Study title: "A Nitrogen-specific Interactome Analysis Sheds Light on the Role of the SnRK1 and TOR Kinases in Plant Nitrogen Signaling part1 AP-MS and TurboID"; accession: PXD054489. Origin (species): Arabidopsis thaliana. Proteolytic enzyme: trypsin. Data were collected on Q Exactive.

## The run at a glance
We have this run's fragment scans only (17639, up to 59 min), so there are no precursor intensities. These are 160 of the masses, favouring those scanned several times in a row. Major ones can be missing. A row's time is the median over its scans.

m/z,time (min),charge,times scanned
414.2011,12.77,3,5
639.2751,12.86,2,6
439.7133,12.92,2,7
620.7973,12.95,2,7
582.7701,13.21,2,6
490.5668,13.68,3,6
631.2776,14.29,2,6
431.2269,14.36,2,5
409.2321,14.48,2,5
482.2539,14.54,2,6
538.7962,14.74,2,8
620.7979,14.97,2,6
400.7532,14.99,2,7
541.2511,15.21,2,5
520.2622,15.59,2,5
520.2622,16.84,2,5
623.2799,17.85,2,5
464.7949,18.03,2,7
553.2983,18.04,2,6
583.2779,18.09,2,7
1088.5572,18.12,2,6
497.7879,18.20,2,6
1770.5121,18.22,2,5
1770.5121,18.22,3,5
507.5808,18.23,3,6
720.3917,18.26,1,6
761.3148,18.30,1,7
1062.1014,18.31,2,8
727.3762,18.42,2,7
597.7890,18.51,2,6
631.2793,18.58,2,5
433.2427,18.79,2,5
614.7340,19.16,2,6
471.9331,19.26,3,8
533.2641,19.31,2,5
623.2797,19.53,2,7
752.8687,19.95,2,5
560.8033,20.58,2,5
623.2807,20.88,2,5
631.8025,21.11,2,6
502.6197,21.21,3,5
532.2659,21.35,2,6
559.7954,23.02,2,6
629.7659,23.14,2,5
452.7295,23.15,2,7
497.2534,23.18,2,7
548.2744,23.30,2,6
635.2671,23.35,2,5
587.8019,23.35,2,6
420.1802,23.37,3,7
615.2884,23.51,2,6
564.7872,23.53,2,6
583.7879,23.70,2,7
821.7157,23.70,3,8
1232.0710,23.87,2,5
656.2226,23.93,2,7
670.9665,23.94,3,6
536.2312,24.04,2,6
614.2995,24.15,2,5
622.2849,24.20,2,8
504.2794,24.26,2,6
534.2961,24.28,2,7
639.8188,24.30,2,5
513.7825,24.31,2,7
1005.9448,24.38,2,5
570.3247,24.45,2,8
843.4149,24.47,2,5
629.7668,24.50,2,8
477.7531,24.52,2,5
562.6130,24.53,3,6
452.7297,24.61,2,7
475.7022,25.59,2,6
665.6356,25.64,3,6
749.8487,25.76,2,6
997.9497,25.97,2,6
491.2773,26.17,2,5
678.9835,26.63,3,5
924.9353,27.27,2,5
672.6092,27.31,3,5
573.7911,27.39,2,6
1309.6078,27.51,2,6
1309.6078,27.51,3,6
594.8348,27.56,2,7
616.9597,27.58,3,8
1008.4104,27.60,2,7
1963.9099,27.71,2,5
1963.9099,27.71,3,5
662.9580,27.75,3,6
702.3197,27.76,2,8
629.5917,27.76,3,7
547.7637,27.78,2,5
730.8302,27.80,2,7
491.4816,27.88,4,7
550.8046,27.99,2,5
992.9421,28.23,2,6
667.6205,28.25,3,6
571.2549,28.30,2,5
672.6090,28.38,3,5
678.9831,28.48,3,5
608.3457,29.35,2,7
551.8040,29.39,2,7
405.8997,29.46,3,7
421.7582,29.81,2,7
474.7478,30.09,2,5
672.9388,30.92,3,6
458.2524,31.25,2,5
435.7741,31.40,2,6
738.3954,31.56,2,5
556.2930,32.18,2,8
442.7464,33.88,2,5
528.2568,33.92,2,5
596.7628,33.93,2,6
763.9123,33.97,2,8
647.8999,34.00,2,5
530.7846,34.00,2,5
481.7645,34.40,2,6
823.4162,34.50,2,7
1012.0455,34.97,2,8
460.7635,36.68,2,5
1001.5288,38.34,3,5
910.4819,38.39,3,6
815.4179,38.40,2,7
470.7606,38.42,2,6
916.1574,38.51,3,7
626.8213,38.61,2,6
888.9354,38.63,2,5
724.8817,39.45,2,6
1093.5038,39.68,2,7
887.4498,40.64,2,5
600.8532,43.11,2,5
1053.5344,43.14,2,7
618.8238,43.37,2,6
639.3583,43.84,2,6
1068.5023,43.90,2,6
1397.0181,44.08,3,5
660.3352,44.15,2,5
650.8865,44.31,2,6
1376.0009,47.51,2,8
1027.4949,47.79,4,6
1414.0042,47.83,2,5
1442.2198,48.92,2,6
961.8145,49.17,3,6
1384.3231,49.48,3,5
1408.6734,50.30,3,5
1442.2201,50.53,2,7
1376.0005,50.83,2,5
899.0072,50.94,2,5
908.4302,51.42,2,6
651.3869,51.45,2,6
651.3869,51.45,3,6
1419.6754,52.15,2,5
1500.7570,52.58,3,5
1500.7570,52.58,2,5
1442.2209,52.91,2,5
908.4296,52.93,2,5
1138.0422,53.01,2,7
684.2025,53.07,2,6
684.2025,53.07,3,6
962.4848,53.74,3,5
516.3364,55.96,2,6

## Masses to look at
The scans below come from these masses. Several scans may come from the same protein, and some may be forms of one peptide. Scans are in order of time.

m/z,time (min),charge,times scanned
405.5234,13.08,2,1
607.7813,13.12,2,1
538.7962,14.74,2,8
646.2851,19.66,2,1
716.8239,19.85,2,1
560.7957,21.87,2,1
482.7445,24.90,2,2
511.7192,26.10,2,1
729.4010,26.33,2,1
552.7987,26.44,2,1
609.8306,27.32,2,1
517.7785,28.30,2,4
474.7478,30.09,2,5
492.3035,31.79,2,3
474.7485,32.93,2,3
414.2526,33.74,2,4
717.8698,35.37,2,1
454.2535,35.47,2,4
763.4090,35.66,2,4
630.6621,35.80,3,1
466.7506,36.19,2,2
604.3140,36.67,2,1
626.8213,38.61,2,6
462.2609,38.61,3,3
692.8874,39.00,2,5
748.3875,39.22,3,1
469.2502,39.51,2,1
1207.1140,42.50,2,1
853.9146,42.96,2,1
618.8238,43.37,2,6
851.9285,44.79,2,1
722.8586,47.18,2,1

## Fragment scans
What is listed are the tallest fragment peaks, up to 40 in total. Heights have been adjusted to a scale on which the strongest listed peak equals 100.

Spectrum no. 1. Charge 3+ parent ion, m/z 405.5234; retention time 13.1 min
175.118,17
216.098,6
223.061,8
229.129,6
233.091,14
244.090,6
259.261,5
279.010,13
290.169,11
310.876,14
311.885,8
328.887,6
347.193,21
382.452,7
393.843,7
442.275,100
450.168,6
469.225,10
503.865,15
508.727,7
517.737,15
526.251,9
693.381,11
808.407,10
Annotation:
y1	175.118
y4	442.275
y5++	290.169
y7	693.381
y7++	347.193
y8	808.407
y9++	469.225
y10++	526.251
y2-NH3	229.129
y10-NH3++	517.737
Putative peptide: YNEDGGHPVAR
Estimated probability: 0.99
Protein: Nuclear pore complex protein NUP214 (NUP214, F4I1T7)

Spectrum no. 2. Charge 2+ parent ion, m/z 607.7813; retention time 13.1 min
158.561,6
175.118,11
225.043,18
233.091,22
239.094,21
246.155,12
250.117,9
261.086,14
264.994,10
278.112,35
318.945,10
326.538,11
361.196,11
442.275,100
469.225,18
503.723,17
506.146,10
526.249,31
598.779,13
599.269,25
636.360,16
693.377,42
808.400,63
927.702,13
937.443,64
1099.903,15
Same neutral mass as scan 1, in a different charge state and at about the same time. Shared peaks include that scan's y1, y4, y7, y8, y9++ and y10++.
Annotation:
y1	175.118
y2	246.155
y4	442.275
y6	636.360
y7	693.377
y8	808.400
y9	937.443
y9++	469.225
y10++	526.249
b2	278.112
b2-NH3	261.086
a2	250.117
precursor-H2O++	598.779
precursor-NH3++	599.269
Putative peptide: YNEDGGHPVAR
Estimated probability: 0.99
Protein: Nuclear pore complex protein NUP214 (NUP214, F4I1T7)

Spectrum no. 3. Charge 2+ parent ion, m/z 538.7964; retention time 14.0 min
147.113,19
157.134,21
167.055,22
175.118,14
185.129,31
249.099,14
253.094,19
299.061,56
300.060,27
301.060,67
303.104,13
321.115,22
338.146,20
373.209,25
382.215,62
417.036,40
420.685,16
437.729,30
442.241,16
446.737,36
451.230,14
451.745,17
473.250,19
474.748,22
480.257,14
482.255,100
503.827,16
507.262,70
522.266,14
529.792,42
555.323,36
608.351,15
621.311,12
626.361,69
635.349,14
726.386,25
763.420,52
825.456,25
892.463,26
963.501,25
Annotation:
y1	147.113
y4	442.241
y5	555.323
y6	626.361
y7	763.420
y7++	382.215
y8	892.463
y8++	446.737
y9	963.501
y9++	482.255
b2	185.129
b4	451.230
b5	522.266
b6	635.349
y6-H2O	608.351
y7-H2O++	373.209
y8-H2O++	437.729
y9-H2O++	473.250
a2	157.134
precursor-H2O++	529.792
internal AEH	338.146
Putative peptide: IAEHALTGHK
Estimated probability: 0.99
Protein: SNF1-related protein kinase catalytic subunit alpha KIN10 (KIN10, Q38997)

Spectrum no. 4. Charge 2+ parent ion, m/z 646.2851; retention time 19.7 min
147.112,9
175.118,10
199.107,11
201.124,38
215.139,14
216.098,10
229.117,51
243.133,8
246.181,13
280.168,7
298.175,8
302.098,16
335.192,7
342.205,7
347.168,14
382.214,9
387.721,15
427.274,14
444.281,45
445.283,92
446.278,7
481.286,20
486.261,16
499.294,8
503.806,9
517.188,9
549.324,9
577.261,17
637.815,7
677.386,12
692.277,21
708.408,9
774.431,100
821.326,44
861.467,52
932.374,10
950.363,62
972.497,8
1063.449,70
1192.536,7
Annotation:
y1	175.118
y3	347.168
y5	577.261
y6	692.277
y7	821.326
y8	950.363
y9	1063.449
b2	229.117
b3	342.205
y8-H2O	932.374
a2	201.124
internal EGD	302.098
Putative peptide: VEIEEDTEGDR
Estimated probability: 0.99
Protein: Nuclear pore complex protein NUP214 (NUP214, F4I1T7)

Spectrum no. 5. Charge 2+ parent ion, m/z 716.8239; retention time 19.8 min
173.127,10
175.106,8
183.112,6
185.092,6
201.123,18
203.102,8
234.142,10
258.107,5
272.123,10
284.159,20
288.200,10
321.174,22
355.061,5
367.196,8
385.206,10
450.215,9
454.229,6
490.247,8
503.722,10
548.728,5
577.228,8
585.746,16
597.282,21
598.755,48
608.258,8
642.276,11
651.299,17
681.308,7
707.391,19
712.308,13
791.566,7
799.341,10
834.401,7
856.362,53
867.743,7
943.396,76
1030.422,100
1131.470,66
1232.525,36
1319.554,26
Annotation:
y2	234.142
y3	321.174
y4	450.215
y5	597.282
y6	712.308
y7	799.341
y8	856.362
y9	943.396
y10	1030.422
y11	1131.470
y12	1232.525
y13	1319.554
b2	201.123
b5	490.247
b2-H2O	183.112
b3-H2O	284.159
b4-H2O	385.206
a2	173.127
internal TT-CO	175.106
internal TT-H2O	185.092
internal TT	203.102
Putative peptide: LSTTSSGSDFESSK
Estimated probability: 0.99
Protein: Nuclear pore complex protein NUP214 (NUP214, F4I1T7)

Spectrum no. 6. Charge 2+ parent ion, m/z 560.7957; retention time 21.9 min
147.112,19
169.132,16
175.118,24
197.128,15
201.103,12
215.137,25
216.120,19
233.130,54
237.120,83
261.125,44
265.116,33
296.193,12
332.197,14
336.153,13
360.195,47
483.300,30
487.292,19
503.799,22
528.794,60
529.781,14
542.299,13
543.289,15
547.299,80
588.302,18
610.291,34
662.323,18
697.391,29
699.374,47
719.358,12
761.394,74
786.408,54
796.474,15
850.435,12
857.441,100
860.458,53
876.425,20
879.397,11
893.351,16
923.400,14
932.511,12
Annotation:
y1	175.118
y4	547.299
y5	662.323
y6	761.394
y7	860.458
b2	261.125
b3	360.195
y4-CH4SO	483.300
y6-CH4SO	697.391
b2-CH4SO	197.128
b3-CH4SO	296.193
a2	233.130
a3	332.197
precursor-CH4SO++	528.794
Putative peptide: M[+15.9949]LVVDPM[+15.9949]KR
Estimated probability: 0.99
Protein: SNF1-related protein kinase catalytic subunit alpha KIN10 (KIN10, Q38997)

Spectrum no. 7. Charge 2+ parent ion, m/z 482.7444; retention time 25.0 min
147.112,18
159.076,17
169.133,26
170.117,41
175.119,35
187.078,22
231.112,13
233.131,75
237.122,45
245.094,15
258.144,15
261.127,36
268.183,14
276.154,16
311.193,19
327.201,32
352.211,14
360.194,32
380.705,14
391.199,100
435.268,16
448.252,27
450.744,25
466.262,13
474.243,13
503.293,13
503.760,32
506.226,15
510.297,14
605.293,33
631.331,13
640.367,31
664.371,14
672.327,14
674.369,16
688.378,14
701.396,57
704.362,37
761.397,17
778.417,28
Compared with scan 6, the neutral mass is about 156.10 Da lighter. The peaks in common include scan 6's b2 and b3. Shifted by that mass: scan 6's y4 to 391.199 (y3 here), y5 to 506.226 (y4 here), y6 to 605.293 (y5 here), y7 to 704.362 (y6 here).
Annotation:
y1	147.112
y3	391.199
y4	506.226
y5	605.293
y6	704.362
b2	261.127
b3	360.194
y3-CH4SO	327.201
y6-CH4SO	640.367
a2	233.131
precursor-CH4SO++	450.744
Putative peptide: M[+15.9949]LVVDPM[+15.9949]K
Estimated probability: 0.99
Protein: SNF1-related protein kinase catalytic subunit alpha KIN10 (KIN10, Q38997)

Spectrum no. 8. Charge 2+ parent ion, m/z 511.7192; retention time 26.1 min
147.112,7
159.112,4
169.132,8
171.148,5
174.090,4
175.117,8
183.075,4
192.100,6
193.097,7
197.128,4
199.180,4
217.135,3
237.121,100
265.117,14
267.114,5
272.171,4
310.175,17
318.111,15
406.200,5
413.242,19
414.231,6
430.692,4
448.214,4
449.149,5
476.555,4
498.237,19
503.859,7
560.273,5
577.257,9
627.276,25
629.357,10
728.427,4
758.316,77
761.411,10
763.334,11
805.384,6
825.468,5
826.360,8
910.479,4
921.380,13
Annotation:
y1	147.112
y2	310.175
y4	498.237
y5	627.276
y6	758.316
y7	921.380
b2	265.117
a2	237.121
internal MEG	318.111
internal MEGM	449.149
Putative peptide: TYMEGMYK
Estimated probability: 0.99
Protein: Nuclear pore complex protein NUP214 (NUP214, F4I1T7)

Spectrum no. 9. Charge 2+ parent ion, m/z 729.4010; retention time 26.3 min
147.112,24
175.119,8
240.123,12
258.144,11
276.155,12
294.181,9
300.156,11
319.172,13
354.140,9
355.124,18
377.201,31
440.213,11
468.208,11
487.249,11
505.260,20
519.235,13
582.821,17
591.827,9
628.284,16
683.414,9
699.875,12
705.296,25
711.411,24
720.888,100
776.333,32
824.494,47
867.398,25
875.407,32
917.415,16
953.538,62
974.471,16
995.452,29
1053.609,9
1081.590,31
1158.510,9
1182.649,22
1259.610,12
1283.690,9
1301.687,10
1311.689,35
Annotation:
y1	147.112
y2	276.155
y3	377.201
y4	505.260
y12	1301.687
b7	711.411
b8	824.494
b9	953.538
b10	1081.590
b11	1182.649
b11++	591.827
b12	1311.689
y2-H2O	258.144
y4-H2O	487.249
y12-H2O	1283.690
b11-H2O++	582.821
a7	683.414
precursor-NH3++	720.888
Putative peptide: RPVASTVLEQTEK
Estimated probability: 0.99
Protein: Nuclear pore complex protein NUP214 (NUP214, F4I1T7)

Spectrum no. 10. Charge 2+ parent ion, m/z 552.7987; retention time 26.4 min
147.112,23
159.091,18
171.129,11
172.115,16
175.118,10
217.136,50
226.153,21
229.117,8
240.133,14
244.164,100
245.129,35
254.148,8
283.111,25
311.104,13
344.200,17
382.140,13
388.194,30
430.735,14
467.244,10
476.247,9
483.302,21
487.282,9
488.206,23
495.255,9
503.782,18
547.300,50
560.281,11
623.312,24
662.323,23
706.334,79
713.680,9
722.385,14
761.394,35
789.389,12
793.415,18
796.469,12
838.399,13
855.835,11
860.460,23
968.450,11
Compared with scan 6, this peptide measures about 15.99 Da lighter. The peaks in common include that scan's y1, y4, y5, y6 and y7. Shifted by that mass: scan 6's b2 to 245.129, b3 to 344.200.
Annotation:
y1	175.118
y4	547.300
y5	662.323
y6	761.394
y7	860.460
y7++	430.735
y8++	487.282
b2	245.129
b3	344.200
y4-CH4SO	483.302
y7-CH4SO	796.469
a2	217.136
Putative peptide: MLVVDPM[+15.9949]KR
Estimated probability: 0.99
Protein: SNF1-related protein kinase catalytic subunit alpha KIN10 (KIN10, Q38997)

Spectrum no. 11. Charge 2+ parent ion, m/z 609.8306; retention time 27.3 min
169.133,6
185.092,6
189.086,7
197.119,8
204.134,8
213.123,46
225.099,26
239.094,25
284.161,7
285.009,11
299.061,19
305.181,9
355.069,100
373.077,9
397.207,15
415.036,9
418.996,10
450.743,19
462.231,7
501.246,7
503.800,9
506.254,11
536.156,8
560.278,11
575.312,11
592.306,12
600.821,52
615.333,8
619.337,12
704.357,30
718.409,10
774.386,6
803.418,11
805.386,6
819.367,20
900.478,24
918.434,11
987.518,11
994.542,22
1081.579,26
Annotation:
y2	204.134
y3	305.181
y5	506.254
y6	619.337
y7	718.409
y9	994.542
y10	1081.579
b2	225.099
b4	501.246
precursor-H2O++	600.821
Putative peptide: HSYLVLSNTGK
Estimated probability: 0.90
Protein: Nuclear pore complex protein NUP214 (NUP214, F4I1T7)

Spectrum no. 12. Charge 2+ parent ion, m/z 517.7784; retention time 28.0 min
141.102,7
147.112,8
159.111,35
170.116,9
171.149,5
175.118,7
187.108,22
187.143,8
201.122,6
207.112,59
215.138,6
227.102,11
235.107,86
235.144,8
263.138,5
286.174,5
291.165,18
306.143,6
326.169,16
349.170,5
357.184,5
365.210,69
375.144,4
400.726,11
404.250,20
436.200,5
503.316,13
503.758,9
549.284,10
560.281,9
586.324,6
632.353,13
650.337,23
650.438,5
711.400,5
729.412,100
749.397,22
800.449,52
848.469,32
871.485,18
Annotation:
y1	147.112
y3	291.165
y4	404.250
y5	503.316
y6	632.353
y7	729.412
y7++	365.210
y8	800.449
y8++	400.726
y9	871.485
b2	235.107
b3	306.143
y2-NH3	187.108
y7-H2O	711.400
a2	207.112
internal IS	201.122
internal PE	227.102
internal PEV	326.169
Putative peptide: YAAPEVISGK
Estimated probability: 0.99
Protein: SNF1-related protein kinase catalytic subunit alpha KIN10 (KIN10, Q38997) (or a close relative)

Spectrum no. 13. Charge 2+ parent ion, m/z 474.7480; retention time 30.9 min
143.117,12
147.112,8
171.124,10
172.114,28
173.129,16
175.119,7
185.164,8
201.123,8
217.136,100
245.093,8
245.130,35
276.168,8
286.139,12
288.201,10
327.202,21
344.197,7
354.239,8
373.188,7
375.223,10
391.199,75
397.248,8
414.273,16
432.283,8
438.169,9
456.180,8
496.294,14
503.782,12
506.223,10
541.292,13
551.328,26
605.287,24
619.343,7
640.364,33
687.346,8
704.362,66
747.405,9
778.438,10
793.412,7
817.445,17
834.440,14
Against scan 7, the neutral mass is about 15.99 Da lighter. Recurring here: scan 7's y1, y3, y4, y5 and y6. Moved by the same mass: scan 7's b2 to 245.130, b3 to 344.197.
Annotation:
y1	147.112
y3	391.199
y4	506.223
y5	605.287
y6	704.362
y7	817.445
b2	245.130
b3	344.197
y3-CH4SO	327.202
y3-H2O	373.188
y5-CH4SO	541.292
y6-CH4SO	640.364
a2	217.136
internal PM[+15.9949]	245.093
Putative peptide: MLVVDPM[+15.9949]K
Estimated probability: 0.99
Protein: SNF1-related protein kinase catalytic subunit alpha KIN10 (KIN10, Q38997)

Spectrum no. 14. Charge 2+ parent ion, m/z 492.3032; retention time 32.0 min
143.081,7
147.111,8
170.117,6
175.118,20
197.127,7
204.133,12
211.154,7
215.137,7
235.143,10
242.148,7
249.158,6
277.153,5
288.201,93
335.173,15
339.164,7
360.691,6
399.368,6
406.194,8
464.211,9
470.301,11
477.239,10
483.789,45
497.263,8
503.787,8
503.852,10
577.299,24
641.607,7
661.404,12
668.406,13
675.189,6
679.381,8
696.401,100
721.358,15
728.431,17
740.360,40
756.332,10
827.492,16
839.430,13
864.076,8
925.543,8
Annotation:
y1	175.118
y2	288.201
y6	728.431
y7	827.492
b4	470.301
b6	696.401
y4-NH3	497.263
a6	668.406
precursor-NH3++	483.789
internal TI-H2O	197.127
internal TI	215.137
Putative peptide: RVTIPEIR
Estimated probability: 0.95
Protein: SNF1-related protein kinase catalytic subunit alpha KIN10 (KIN10, Q38997)
Likely co-fragmented peptide: AAVYLEMGK (2+), giving b2 143.081, y1 147.111, y2 204.133, b3 242.148, y3 335.173, y4 464.211, y5 577.299, y6 740.360, y7 839.430

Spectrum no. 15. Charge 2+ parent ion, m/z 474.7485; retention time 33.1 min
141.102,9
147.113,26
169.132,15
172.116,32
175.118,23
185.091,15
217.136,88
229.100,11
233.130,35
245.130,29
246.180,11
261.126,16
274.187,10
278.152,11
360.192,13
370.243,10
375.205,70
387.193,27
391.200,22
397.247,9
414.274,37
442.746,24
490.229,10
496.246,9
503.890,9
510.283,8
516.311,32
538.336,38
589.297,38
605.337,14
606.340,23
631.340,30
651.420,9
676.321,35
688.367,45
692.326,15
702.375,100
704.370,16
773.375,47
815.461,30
Compared with scan 7, the neutral mass is about 15.99 Da lighter. The peaks in common include scan 7's b2, b3 and y1. Moved by the same mass: that scan's y3 to 375.205, y4 to 490.229, y5 to 589.297, y6 to 688.367.
Annotation:
y1	147.113
y2	278.152
y3	375.205
y4	490.229
y5	589.297
y6	688.367
b2	261.126
b3	360.192
a2	233.130
precursor-CH4SO++	442.746
Putative peptide: M[+15.9949]LVVDPMK
Estimated probability: 0.99
Protein: SNF1-related protein kinase catalytic subunit alpha KIN10 (KIN10, Q38997)

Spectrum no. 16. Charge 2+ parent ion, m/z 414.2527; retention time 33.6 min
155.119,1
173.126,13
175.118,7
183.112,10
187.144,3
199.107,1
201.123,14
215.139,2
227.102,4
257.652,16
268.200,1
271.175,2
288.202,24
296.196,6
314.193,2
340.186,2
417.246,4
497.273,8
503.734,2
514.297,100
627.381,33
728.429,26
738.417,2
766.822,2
Against scan 14, the neutral mass is about 156.10 Da lighter. Recurring here: that scan's y1, y2 and y6.
Annotation:
y1	175.118
y2	288.202
y3	417.246
y4	514.297
y4++	257.652
y5	627.381
y5++	314.193
y6	728.429
b2	201.123
y2-NH3	271.175
y4-NH3	497.273
b2-H2O	183.112
b3-H2O	296.196
a2	173.126
internal TI-CO	187.144
internal PE-CO	199.107
internal TI	215.139
internal PE	227.102
internal IPE	340.186
Putative peptide: VTIPEIR
Estimated probability: 0.99
Protein: SNF1-related protein kinase catalytic subunit alpha KIN10 (KIN10, Q38997)

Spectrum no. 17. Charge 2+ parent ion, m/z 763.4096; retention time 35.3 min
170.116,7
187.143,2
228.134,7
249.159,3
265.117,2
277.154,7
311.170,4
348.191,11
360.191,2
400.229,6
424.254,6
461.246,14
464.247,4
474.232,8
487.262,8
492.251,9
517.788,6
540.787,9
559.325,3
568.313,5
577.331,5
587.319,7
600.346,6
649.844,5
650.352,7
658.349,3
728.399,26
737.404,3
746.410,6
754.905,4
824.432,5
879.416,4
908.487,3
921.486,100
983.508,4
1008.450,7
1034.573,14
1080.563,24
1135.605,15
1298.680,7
Annotation:
y4	400.229
y5	487.262
y6	600.346
y7	737.404
y8	824.432
y9	921.486
y9++	461.246
y10	1034.573
y10++	517.788
y11	1135.605
y11++	568.313
y12	1298.680
y12++	649.844
b3	228.134
b5-H2O	474.232
b6-H2O	587.319
internal IY-CO	249.159
internal YT	265.117
internal IY	277.154
Putative peptide: GGIYTLPSHLSPGAR
Estimated probability: 0.99
Protein: SNF1-related protein kinase catalytic subunit alpha KIN10 (KIN10, Q38997)

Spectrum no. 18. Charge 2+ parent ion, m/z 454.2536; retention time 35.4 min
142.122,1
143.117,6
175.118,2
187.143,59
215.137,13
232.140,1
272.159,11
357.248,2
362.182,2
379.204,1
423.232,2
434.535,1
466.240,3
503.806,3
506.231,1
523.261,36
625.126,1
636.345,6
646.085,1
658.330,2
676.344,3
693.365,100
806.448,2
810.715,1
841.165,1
Annotation:
y1	175.118
y2	232.140
y3	379.204
y4	466.240
y5	523.261
y6	636.345
y7	693.365
y8	806.448
b2	215.137
b3	272.159
y3-NH3	362.182
y5-NH3	506.231
y7-NH3	676.344
a2	187.143
Putative peptide: TLGIGSFGR
Estimated probability: 0.99
Protein: SNF1-related protein kinase catalytic subunit alpha KIN10 (KIN10, Q38997)

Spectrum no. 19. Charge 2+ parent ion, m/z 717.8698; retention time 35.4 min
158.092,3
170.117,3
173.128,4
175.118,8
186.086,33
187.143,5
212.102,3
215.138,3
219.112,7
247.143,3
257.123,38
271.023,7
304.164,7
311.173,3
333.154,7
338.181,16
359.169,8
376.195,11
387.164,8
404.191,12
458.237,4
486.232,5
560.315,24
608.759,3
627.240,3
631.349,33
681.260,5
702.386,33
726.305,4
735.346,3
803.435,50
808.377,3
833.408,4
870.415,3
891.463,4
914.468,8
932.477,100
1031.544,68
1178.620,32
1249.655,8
Annotation:
y1	175.118
y5	560.315
y6	631.349
y7	702.386
y8	803.435
y9	932.477
y10	1031.544
y11	1178.620
y12	1249.655
b2	186.086
b3	257.123
b4	404.191
y9-H2O	914.468
b4-NH3	387.164
b5-NH3	486.232
a2	158.092
a4	376.195
internal AF	219.112
internal FV	247.143
internal NAF	333.154
Putative peptide: ANAFVETAAGSLQR
Estimated probability: 0.99
Protein: a variant or close relative of Nuclear pore complex protein NUP214 (NUP214, F4I1T7)

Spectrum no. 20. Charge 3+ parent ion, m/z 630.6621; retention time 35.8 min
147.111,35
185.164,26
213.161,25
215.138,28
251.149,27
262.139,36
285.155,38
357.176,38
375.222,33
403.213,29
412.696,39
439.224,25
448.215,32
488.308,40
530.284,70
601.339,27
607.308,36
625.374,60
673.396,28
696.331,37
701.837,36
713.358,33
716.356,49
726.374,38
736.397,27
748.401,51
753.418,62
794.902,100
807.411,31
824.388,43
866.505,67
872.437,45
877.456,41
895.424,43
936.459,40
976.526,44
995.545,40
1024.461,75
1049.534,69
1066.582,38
Annotation:
y1	147.111
y2	262.139
y3	375.222
y4	488.308
y6	753.418
y7	866.505
y8	995.545
y9	1066.582
y12++	726.374
y13++	794.902
b4	439.224
b6	696.331
b7	824.388
b7++	412.696
b8	895.424
b8++	448.215
b9	1024.461
b12++	701.837
b15++	872.437
y6-NH3	736.397
internal TI	215.138
internal IH	251.149
Putative peptide: STIHEQQAEIQHLLDK
Estimated probability: 0.99
Protein: Nuclear pore complex protein NUP214 (NUP214, F4I1T7)

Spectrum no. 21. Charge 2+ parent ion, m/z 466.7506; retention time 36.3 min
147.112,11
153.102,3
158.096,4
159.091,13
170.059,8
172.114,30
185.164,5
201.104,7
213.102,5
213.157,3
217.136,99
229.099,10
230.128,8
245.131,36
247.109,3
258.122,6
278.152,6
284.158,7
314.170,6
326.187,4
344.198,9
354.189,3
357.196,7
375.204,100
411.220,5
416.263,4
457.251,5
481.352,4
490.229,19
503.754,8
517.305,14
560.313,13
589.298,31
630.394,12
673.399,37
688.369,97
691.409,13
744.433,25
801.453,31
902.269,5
Against scan 13, the neutral mass is about 15.99 Da lighter. Recurring here: that scan's b2, b3 and y1. Moved by the same mass: scan 13's y3 to 375.204, y4 to 490.229, y5 to 589.298, y6 to 688.369, y7 to 801.453.
Annotation:
y1	147.112
y2	278.152
y3	375.204
y4	490.229
y5	589.298
y6	688.369
y7	801.453
b2	245.131
b3	344.198
y3-H2O	357.196
b3-H2O	326.187
a2	217.136
internal LV-CO	185.164
internal PM-CO	201.104
internal LV	213.157
internal PM	229.099
internal VVD	314.170
internal VVDP	411.220
Putative peptide: MLVVDPMK
Estimated probability: 0.99
Protein: SNF1-related protein kinase catalytic subunit alpha KIN10 (KIN10, Q38997)

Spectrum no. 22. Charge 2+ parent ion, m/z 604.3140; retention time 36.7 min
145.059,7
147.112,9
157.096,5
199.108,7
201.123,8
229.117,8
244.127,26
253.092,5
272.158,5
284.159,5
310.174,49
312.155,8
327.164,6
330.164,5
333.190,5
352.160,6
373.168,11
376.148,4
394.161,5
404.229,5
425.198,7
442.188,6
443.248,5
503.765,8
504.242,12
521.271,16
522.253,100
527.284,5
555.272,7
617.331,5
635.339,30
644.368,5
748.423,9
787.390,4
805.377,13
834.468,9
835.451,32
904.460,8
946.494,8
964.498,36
Annotation:
y1	147.112
y2	310.174
y3	425.198
y4	522.253
y5	635.339
y6	748.423
y7	835.451
y8	964.498
b2	145.059
b3	244.127
b4	373.168
y4-H2O	504.242
y8-H2O	946.494
b5-H2O	442.188
b6-H2O	555.272
internal GV	157.096
internal SI	201.123
internal VE	229.117
internal ESI-H2O	312.155
internal ESI	330.164
internal PN[+0.9840]Y	376.148
internal ESIL	443.248
Putative peptide: SGVESILPN[+0.9840]YK
Estimated probability: 0.99
Protein: SNF1-related protein kinase catalytic subunit alpha KIN10 (KIN10, Q38997)

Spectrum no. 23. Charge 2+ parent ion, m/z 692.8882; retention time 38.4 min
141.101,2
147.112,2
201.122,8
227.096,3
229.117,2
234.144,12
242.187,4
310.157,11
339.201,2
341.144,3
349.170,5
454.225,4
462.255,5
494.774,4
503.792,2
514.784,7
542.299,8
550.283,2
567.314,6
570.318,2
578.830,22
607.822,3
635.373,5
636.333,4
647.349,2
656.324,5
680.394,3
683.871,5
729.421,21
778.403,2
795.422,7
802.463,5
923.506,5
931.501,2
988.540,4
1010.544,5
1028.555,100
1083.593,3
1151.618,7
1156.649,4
Annotation:
y1	147.112
y2	234.144
y3	349.170
y4	462.255
y7	802.463
y8	931.501
y9	1028.555
y9++	514.784
y10	1156.649
y10++	578.830
y11++	635.373
b2	229.117
b8	923.506
b10	1151.618
y9-H2O	1010.544
y10-NH3++	570.318
b3-H2O	339.201
b10-H2O++	567.314
a2	201.122
precursor-H2O++	683.871
internal LK	242.187
internal PEN	341.144
internal PENL	454.225
internal PENLLL	680.394
Putative peptide: DLKPENLLLDSK
Estimated probability: 0.99
Protein: SNF1-related protein kinase catalytic subunit alpha KIN10 (KIN10, Q38997)

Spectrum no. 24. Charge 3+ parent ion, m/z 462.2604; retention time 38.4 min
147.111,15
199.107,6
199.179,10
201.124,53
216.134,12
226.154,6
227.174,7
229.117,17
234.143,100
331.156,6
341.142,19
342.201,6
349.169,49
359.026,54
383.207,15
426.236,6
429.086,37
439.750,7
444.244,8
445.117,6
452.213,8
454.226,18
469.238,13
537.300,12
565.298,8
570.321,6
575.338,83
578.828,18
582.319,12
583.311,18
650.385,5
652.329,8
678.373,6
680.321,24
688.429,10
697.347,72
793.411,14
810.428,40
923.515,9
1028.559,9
The same neutral mass as scan 23, at another charge and at about the same time. Shared peaks include scan 23's b2, b8, y1, y2, y3, y9 and y10++.
Annotation:
y1	147.111
y2	234.143
y3	349.169
y5	575.338
y6	688.429
y9	1028.559
y10++	578.828
b2	229.117
b5	583.311
b6	697.347
b7	810.428
b8	923.515
y2-H2O	216.134
y3-H2O	331.156
y4-H2O	444.244
y10-NH3++	570.321
b5-H2O	565.298
b6-NH3	680.321
b7-NH3	793.411
a2	201.124
internal LL-CO	199.179
internal KP	226.154
internal LL	227.174
internal PEN	341.142
internal LLD	342.201
internal PENL	454.226
internal KPEN	469.238
Putative peptide: DLKPENLLLDSK
Estimated probability: 0.99
Protein: SNF1-related protein kinase catalytic subunit alpha KIN10 (KIN10, Q38997)

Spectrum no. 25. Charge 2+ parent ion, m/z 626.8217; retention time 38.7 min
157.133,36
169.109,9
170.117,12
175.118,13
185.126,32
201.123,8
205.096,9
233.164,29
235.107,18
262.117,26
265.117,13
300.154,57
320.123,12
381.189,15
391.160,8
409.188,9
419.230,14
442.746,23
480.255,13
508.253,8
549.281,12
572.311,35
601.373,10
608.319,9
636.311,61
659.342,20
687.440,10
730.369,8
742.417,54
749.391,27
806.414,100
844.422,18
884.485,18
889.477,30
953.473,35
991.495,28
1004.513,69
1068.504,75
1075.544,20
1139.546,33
Annotation:
y1	175.118
y4	549.281
y5	636.311
y6	749.391
y7	806.414
y8	953.473
y9	1068.504
y10	1139.546
b2	185.126
b3	300.154
y5-CH4SO	572.311
y7-CH4SO	742.417
y9-CH4SO	1004.513
y10-CH4SO	1075.544
a2	157.133
internal LS	201.123
internal FG	205.096
internal DFG	320.123
internal ADFG	391.160
Putative peptide: IADFGLSNIM[+15.9949]R
Estimated probability: 0.99
Protein: SNF1-related protein kinase catalytic subunit alpha KIN10 (KIN10, Q38997)

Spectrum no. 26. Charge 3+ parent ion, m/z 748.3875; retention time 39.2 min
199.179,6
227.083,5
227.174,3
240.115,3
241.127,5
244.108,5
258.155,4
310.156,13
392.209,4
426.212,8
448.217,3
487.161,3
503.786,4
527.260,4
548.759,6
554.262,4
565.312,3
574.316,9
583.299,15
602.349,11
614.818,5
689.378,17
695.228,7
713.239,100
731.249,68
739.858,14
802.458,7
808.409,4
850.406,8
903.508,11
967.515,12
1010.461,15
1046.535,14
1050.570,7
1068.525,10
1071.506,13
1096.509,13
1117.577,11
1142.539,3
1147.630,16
Annotation:
y4	392.209
y6	602.349
y7	689.378
y8	802.458
y9	903.508
y10	1050.570
y11	1147.630
y11++	574.316
b2	258.155
b5	583.299
b7	808.409
b8++	448.217
b10	1096.509
b10++	548.759
y11-H2O++	565.312
b2-NH3	241.127
Putative peptide: TRPPMPQSNSPFTISPISASK
Estimated probability: 0.99
Protein: Nuclear pore complex protein NUP214 (NUP214, F4I1T7)

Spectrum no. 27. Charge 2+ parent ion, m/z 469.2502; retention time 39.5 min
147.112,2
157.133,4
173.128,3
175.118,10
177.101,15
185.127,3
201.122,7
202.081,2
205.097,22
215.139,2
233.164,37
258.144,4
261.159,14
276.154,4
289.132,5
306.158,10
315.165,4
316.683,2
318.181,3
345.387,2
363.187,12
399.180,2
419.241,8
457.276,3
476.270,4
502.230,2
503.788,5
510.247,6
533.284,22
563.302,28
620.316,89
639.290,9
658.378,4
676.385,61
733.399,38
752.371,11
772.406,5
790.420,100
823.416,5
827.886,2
Annotation:
y1	175.118
y2	306.158
y3	419.241
y4	533.284
y5	620.316
y6	733.399
y7	790.420
b2	205.097
b3	318.181
y2-NH3	289.132
y7-H2O	772.406
b5-NH3	502.230
a2	177.101
internal LS-CO	173.128
internal LS	201.122
internal SN	202.081
internal GLS	258.144
internal LSN	315.165
Putative peptide: FGLSNIMR
Estimated probability: 0.99
Protein: SNF1-related protein kinase catalytic subunit alpha KIN10 (KIN10, Q38997)

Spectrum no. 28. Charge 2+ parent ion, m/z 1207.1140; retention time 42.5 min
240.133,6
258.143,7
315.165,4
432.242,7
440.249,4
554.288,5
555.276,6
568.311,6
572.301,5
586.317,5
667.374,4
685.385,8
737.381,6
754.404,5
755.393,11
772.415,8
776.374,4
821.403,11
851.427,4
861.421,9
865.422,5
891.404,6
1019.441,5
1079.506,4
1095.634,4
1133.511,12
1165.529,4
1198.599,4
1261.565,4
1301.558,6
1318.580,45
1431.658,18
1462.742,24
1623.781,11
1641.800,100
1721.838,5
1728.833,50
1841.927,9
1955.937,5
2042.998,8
Annotation:
y4	432.242
y7	776.374
y8	891.404
y10	1133.511
y11	1261.565
y12	1318.580
y13	1431.658
y15	1641.800
y15++	821.403
y16	1728.833
y17	1841.927
y19	2042.998
b3	258.143
b6	572.301
b7	685.385
b8	772.415
b11	1095.634
y12-NH3	1301.558
y15-H2O	1623.781
b3-H2O	240.133
b5-H2O	440.249
b6-H2O	554.288
b6-NH3	555.276
b7-H2O	667.374
b8-H2O	754.404
b8-NH3	755.393
precursor-NH3++	1198.599
internal LSN	315.165
Putative peptide: VSALSNLSPLLGQNQDTNEGVEK
Estimated probability: 0.99
Protein: Nuclear pore complex protein NUP214 (NUP214, F4I1T7)

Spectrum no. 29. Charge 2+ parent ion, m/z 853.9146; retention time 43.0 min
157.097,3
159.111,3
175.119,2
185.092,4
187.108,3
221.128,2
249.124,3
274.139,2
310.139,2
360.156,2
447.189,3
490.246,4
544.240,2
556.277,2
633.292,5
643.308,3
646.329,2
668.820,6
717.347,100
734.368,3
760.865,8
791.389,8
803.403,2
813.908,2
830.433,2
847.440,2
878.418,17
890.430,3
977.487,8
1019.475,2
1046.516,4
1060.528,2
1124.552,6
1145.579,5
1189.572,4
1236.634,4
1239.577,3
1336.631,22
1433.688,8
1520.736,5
Annotation:
y1	175.119
y4	490.246
y6	734.368
y7	791.389
y8	878.418
y9	977.487
y10	1124.552
y11	1239.577
y12	1336.631
y12++	668.820
y13	1433.688
y13++	717.347
y14	1520.736
y14++	760.865
b2	187.108
b3	274.139
a2	159.111
internal SP-CO	157.097
internal SP	185.092
internal PPD	310.139
internal PDF	360.156
internal PPDFV	556.277
internal PPDFVS	643.308
Putative peptide: SVSPPDFVSGPFPSMR
Estimated probability: 0.99
Protein: Nuclear pore complex protein NUP214 (NUP214, F4I1T7)

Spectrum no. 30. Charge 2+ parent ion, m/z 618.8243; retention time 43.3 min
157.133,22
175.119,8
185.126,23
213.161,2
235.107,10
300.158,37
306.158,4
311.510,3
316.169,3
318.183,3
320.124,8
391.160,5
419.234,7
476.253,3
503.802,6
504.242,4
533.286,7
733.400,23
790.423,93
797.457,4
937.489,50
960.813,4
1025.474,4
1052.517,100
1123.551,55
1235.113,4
Against scan 25, the neutral mass is about 15.99 Da lighter. The peaks in common include scan 25's b2, b3 and y1. Shifted by that mass: scan 25's y4 to 533.286, y6 to 733.400, y7 to 790.423, y8 to 937.489, y9 to 1052.517.
Annotation:
y1	175.119
y2	306.158
y4	533.286
y6	733.400
y7	790.423
y8	937.489
y9	1052.517
y10	1123.551
b2	185.126
b3	300.158
b5	504.242
a2	157.133
internal DFG	320.124
internal ADFG	391.160
Putative peptide: IADFGLSNIMR
Estimated probability: 0.99
Protein: SNF1-related protein kinase catalytic subunit alpha KIN10 (KIN10, Q38997)

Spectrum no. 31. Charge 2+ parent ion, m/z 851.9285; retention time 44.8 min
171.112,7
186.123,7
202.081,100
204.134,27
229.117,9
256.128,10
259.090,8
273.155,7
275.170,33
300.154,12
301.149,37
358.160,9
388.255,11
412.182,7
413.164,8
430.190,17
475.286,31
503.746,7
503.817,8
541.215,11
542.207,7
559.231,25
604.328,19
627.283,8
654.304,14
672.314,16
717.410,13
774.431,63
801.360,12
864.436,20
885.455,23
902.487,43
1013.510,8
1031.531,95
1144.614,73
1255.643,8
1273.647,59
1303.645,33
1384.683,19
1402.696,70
Annotation:
y2	204.134
y3	275.170
y4	388.255
y5	475.286
y6	604.328
y7	717.410
y8	774.431
y9	902.487
y10	1031.531
y11	1144.614
y12	1273.647
y13	1402.696
b2	202.081
b3	301.149
b4	430.190
b5	559.231
b6	672.314
b7	801.360
y2-H2O	186.123
y9-NH3	885.455
y10-H2O	1013.510
y12-H2O	1255.643
y13-H2O	1384.683
b4-H2O	412.182
b4-NH3	413.164
b5-H2O	541.215
b5-NH3	542.207
b6-H2O	654.304
a3	273.155
internal GL	171.112
internal VE	229.117
internal EE	259.090
internal GLE	300.154
internal VEE	358.160
Putative peptide: SNVEELEQGLESLAGK
Estimated probability: 0.99
Protein: Nuclear pore complex protein NUP214 (NUP214, F4I1T7)

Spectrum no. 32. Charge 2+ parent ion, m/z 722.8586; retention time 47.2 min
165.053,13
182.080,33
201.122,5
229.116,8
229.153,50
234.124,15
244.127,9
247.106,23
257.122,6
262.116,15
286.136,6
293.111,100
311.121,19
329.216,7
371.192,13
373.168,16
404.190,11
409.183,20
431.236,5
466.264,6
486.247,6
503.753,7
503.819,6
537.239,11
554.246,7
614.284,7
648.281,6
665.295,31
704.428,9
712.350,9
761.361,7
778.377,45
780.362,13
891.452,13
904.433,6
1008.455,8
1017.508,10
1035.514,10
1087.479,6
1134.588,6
Annotation:
y1	182.080
y2	311.121
y5	554.246
b2	262.116
b3	409.183
b4	537.239
b5	665.295
b6	778.377
b9	1035.514
b10	1134.588
y2-H2O	293.111
y8-NH3	891.452
b5-NH3	648.281
b6-NH3	761.361
b9-H2O	1017.508
a2	234.124
internal IS	201.122
internal VE	229.116
internal SGV	244.127
internal QQ	257.122
internal GVE	286.136
internal SGVE	373.168
internal FQQ	404.190
Putative peptide: NFFQQIISGVEY
Estimated probability: 0.99
Protein: SNF1-related protein kinase catalytic subunit alpha KIN10 (KIN10, Q38997) (or a close relative)

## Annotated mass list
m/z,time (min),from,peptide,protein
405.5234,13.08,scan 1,YNEDGGHPVAR,NUP214
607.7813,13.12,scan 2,YNEDGGHPVAR,NUP214
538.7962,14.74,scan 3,IAEHALTGHK,KIN10
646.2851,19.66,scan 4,VEIEEDTEGDR,NUP214
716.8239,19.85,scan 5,LSTTSSGSDFESSK,NUP214
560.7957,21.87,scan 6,M[+15.9949]LVVDPM[+15.9949]KR,KIN10
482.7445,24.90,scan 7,M[+15.9949]LVVDPM[+15.9949]K,KIN10
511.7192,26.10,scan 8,TYMEGMYK,NUP214
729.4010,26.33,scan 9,RPVASTVLEQTEK,NUP214
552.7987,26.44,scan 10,MLVVDPM[+15.9949]KR,KIN10
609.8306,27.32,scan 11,HSYLVLSNTGK,NUP214
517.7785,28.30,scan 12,YAAPEVISGK,KIN10 (or a close relative)
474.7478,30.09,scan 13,MLVVDPM[+15.9949]K,KIN10
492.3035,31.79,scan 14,RVTIPEIR,KIN10
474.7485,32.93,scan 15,M[+15.9949]LVVDPMK,KIN10
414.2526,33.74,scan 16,VTIPEIR,KIN10
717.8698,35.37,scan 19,ANAFVETAAGSLQR,a variant or close relative of NUP214
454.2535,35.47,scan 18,TLGIGSFGR,KIN10
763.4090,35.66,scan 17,GGIYTLPSHLSPGAR,KIN10
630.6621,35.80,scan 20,STIHEQQAEIQHLLDK,NUP214
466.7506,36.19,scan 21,MLVVDPMK,KIN10
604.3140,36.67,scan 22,SGVESILPN[+0.9840]YK,KIN10
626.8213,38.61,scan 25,IADFGLSNIM[+15.9949]R,KIN10
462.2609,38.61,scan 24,DLKPENLLLDSK,KIN10
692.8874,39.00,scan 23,DLKPENLLLDSK,KIN10
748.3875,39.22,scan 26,TRPPMPQSNSPFTISPISASK,NUP214
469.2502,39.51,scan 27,FGLSNIMR,KIN10
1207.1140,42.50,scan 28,VSALSNLSPLLGQNQDTNEGVEK,NUP214
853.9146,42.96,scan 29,SVSPPDFVSGPFPSMR,NUP214
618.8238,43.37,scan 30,IADFGLSNIMR,KIN10
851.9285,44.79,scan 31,SNVEELEQGLESLAGK,NUP214
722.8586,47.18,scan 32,NFFQQIISGVEY,KIN10 (or a close relative)

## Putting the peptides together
- Scans 1, 2, 4, 5, 8, 9, 11, 19, 20, 26, 28, 29 and 31: 12 peptides of Nuclear pore complex protein NUP214 (NUP214, F4I1T7) or of its close relatives.
- Scans 3, 6, 7, 10, 12, 13, 14, 15, 16, 17, 18, 21, 22, 23, 24, 25, 27, 30 and 32: 13 peptides of SNF1-related protein kinase catalytic subunit alpha KIN10 (KIN10, Q38997). These scans cover residues 10-20, 24-32, 35-44, 121-132, 142-153, 158-168, 182-191, 231-245 and 251-266 of its 512 residues. 2 of the peptides could also come from a close relative.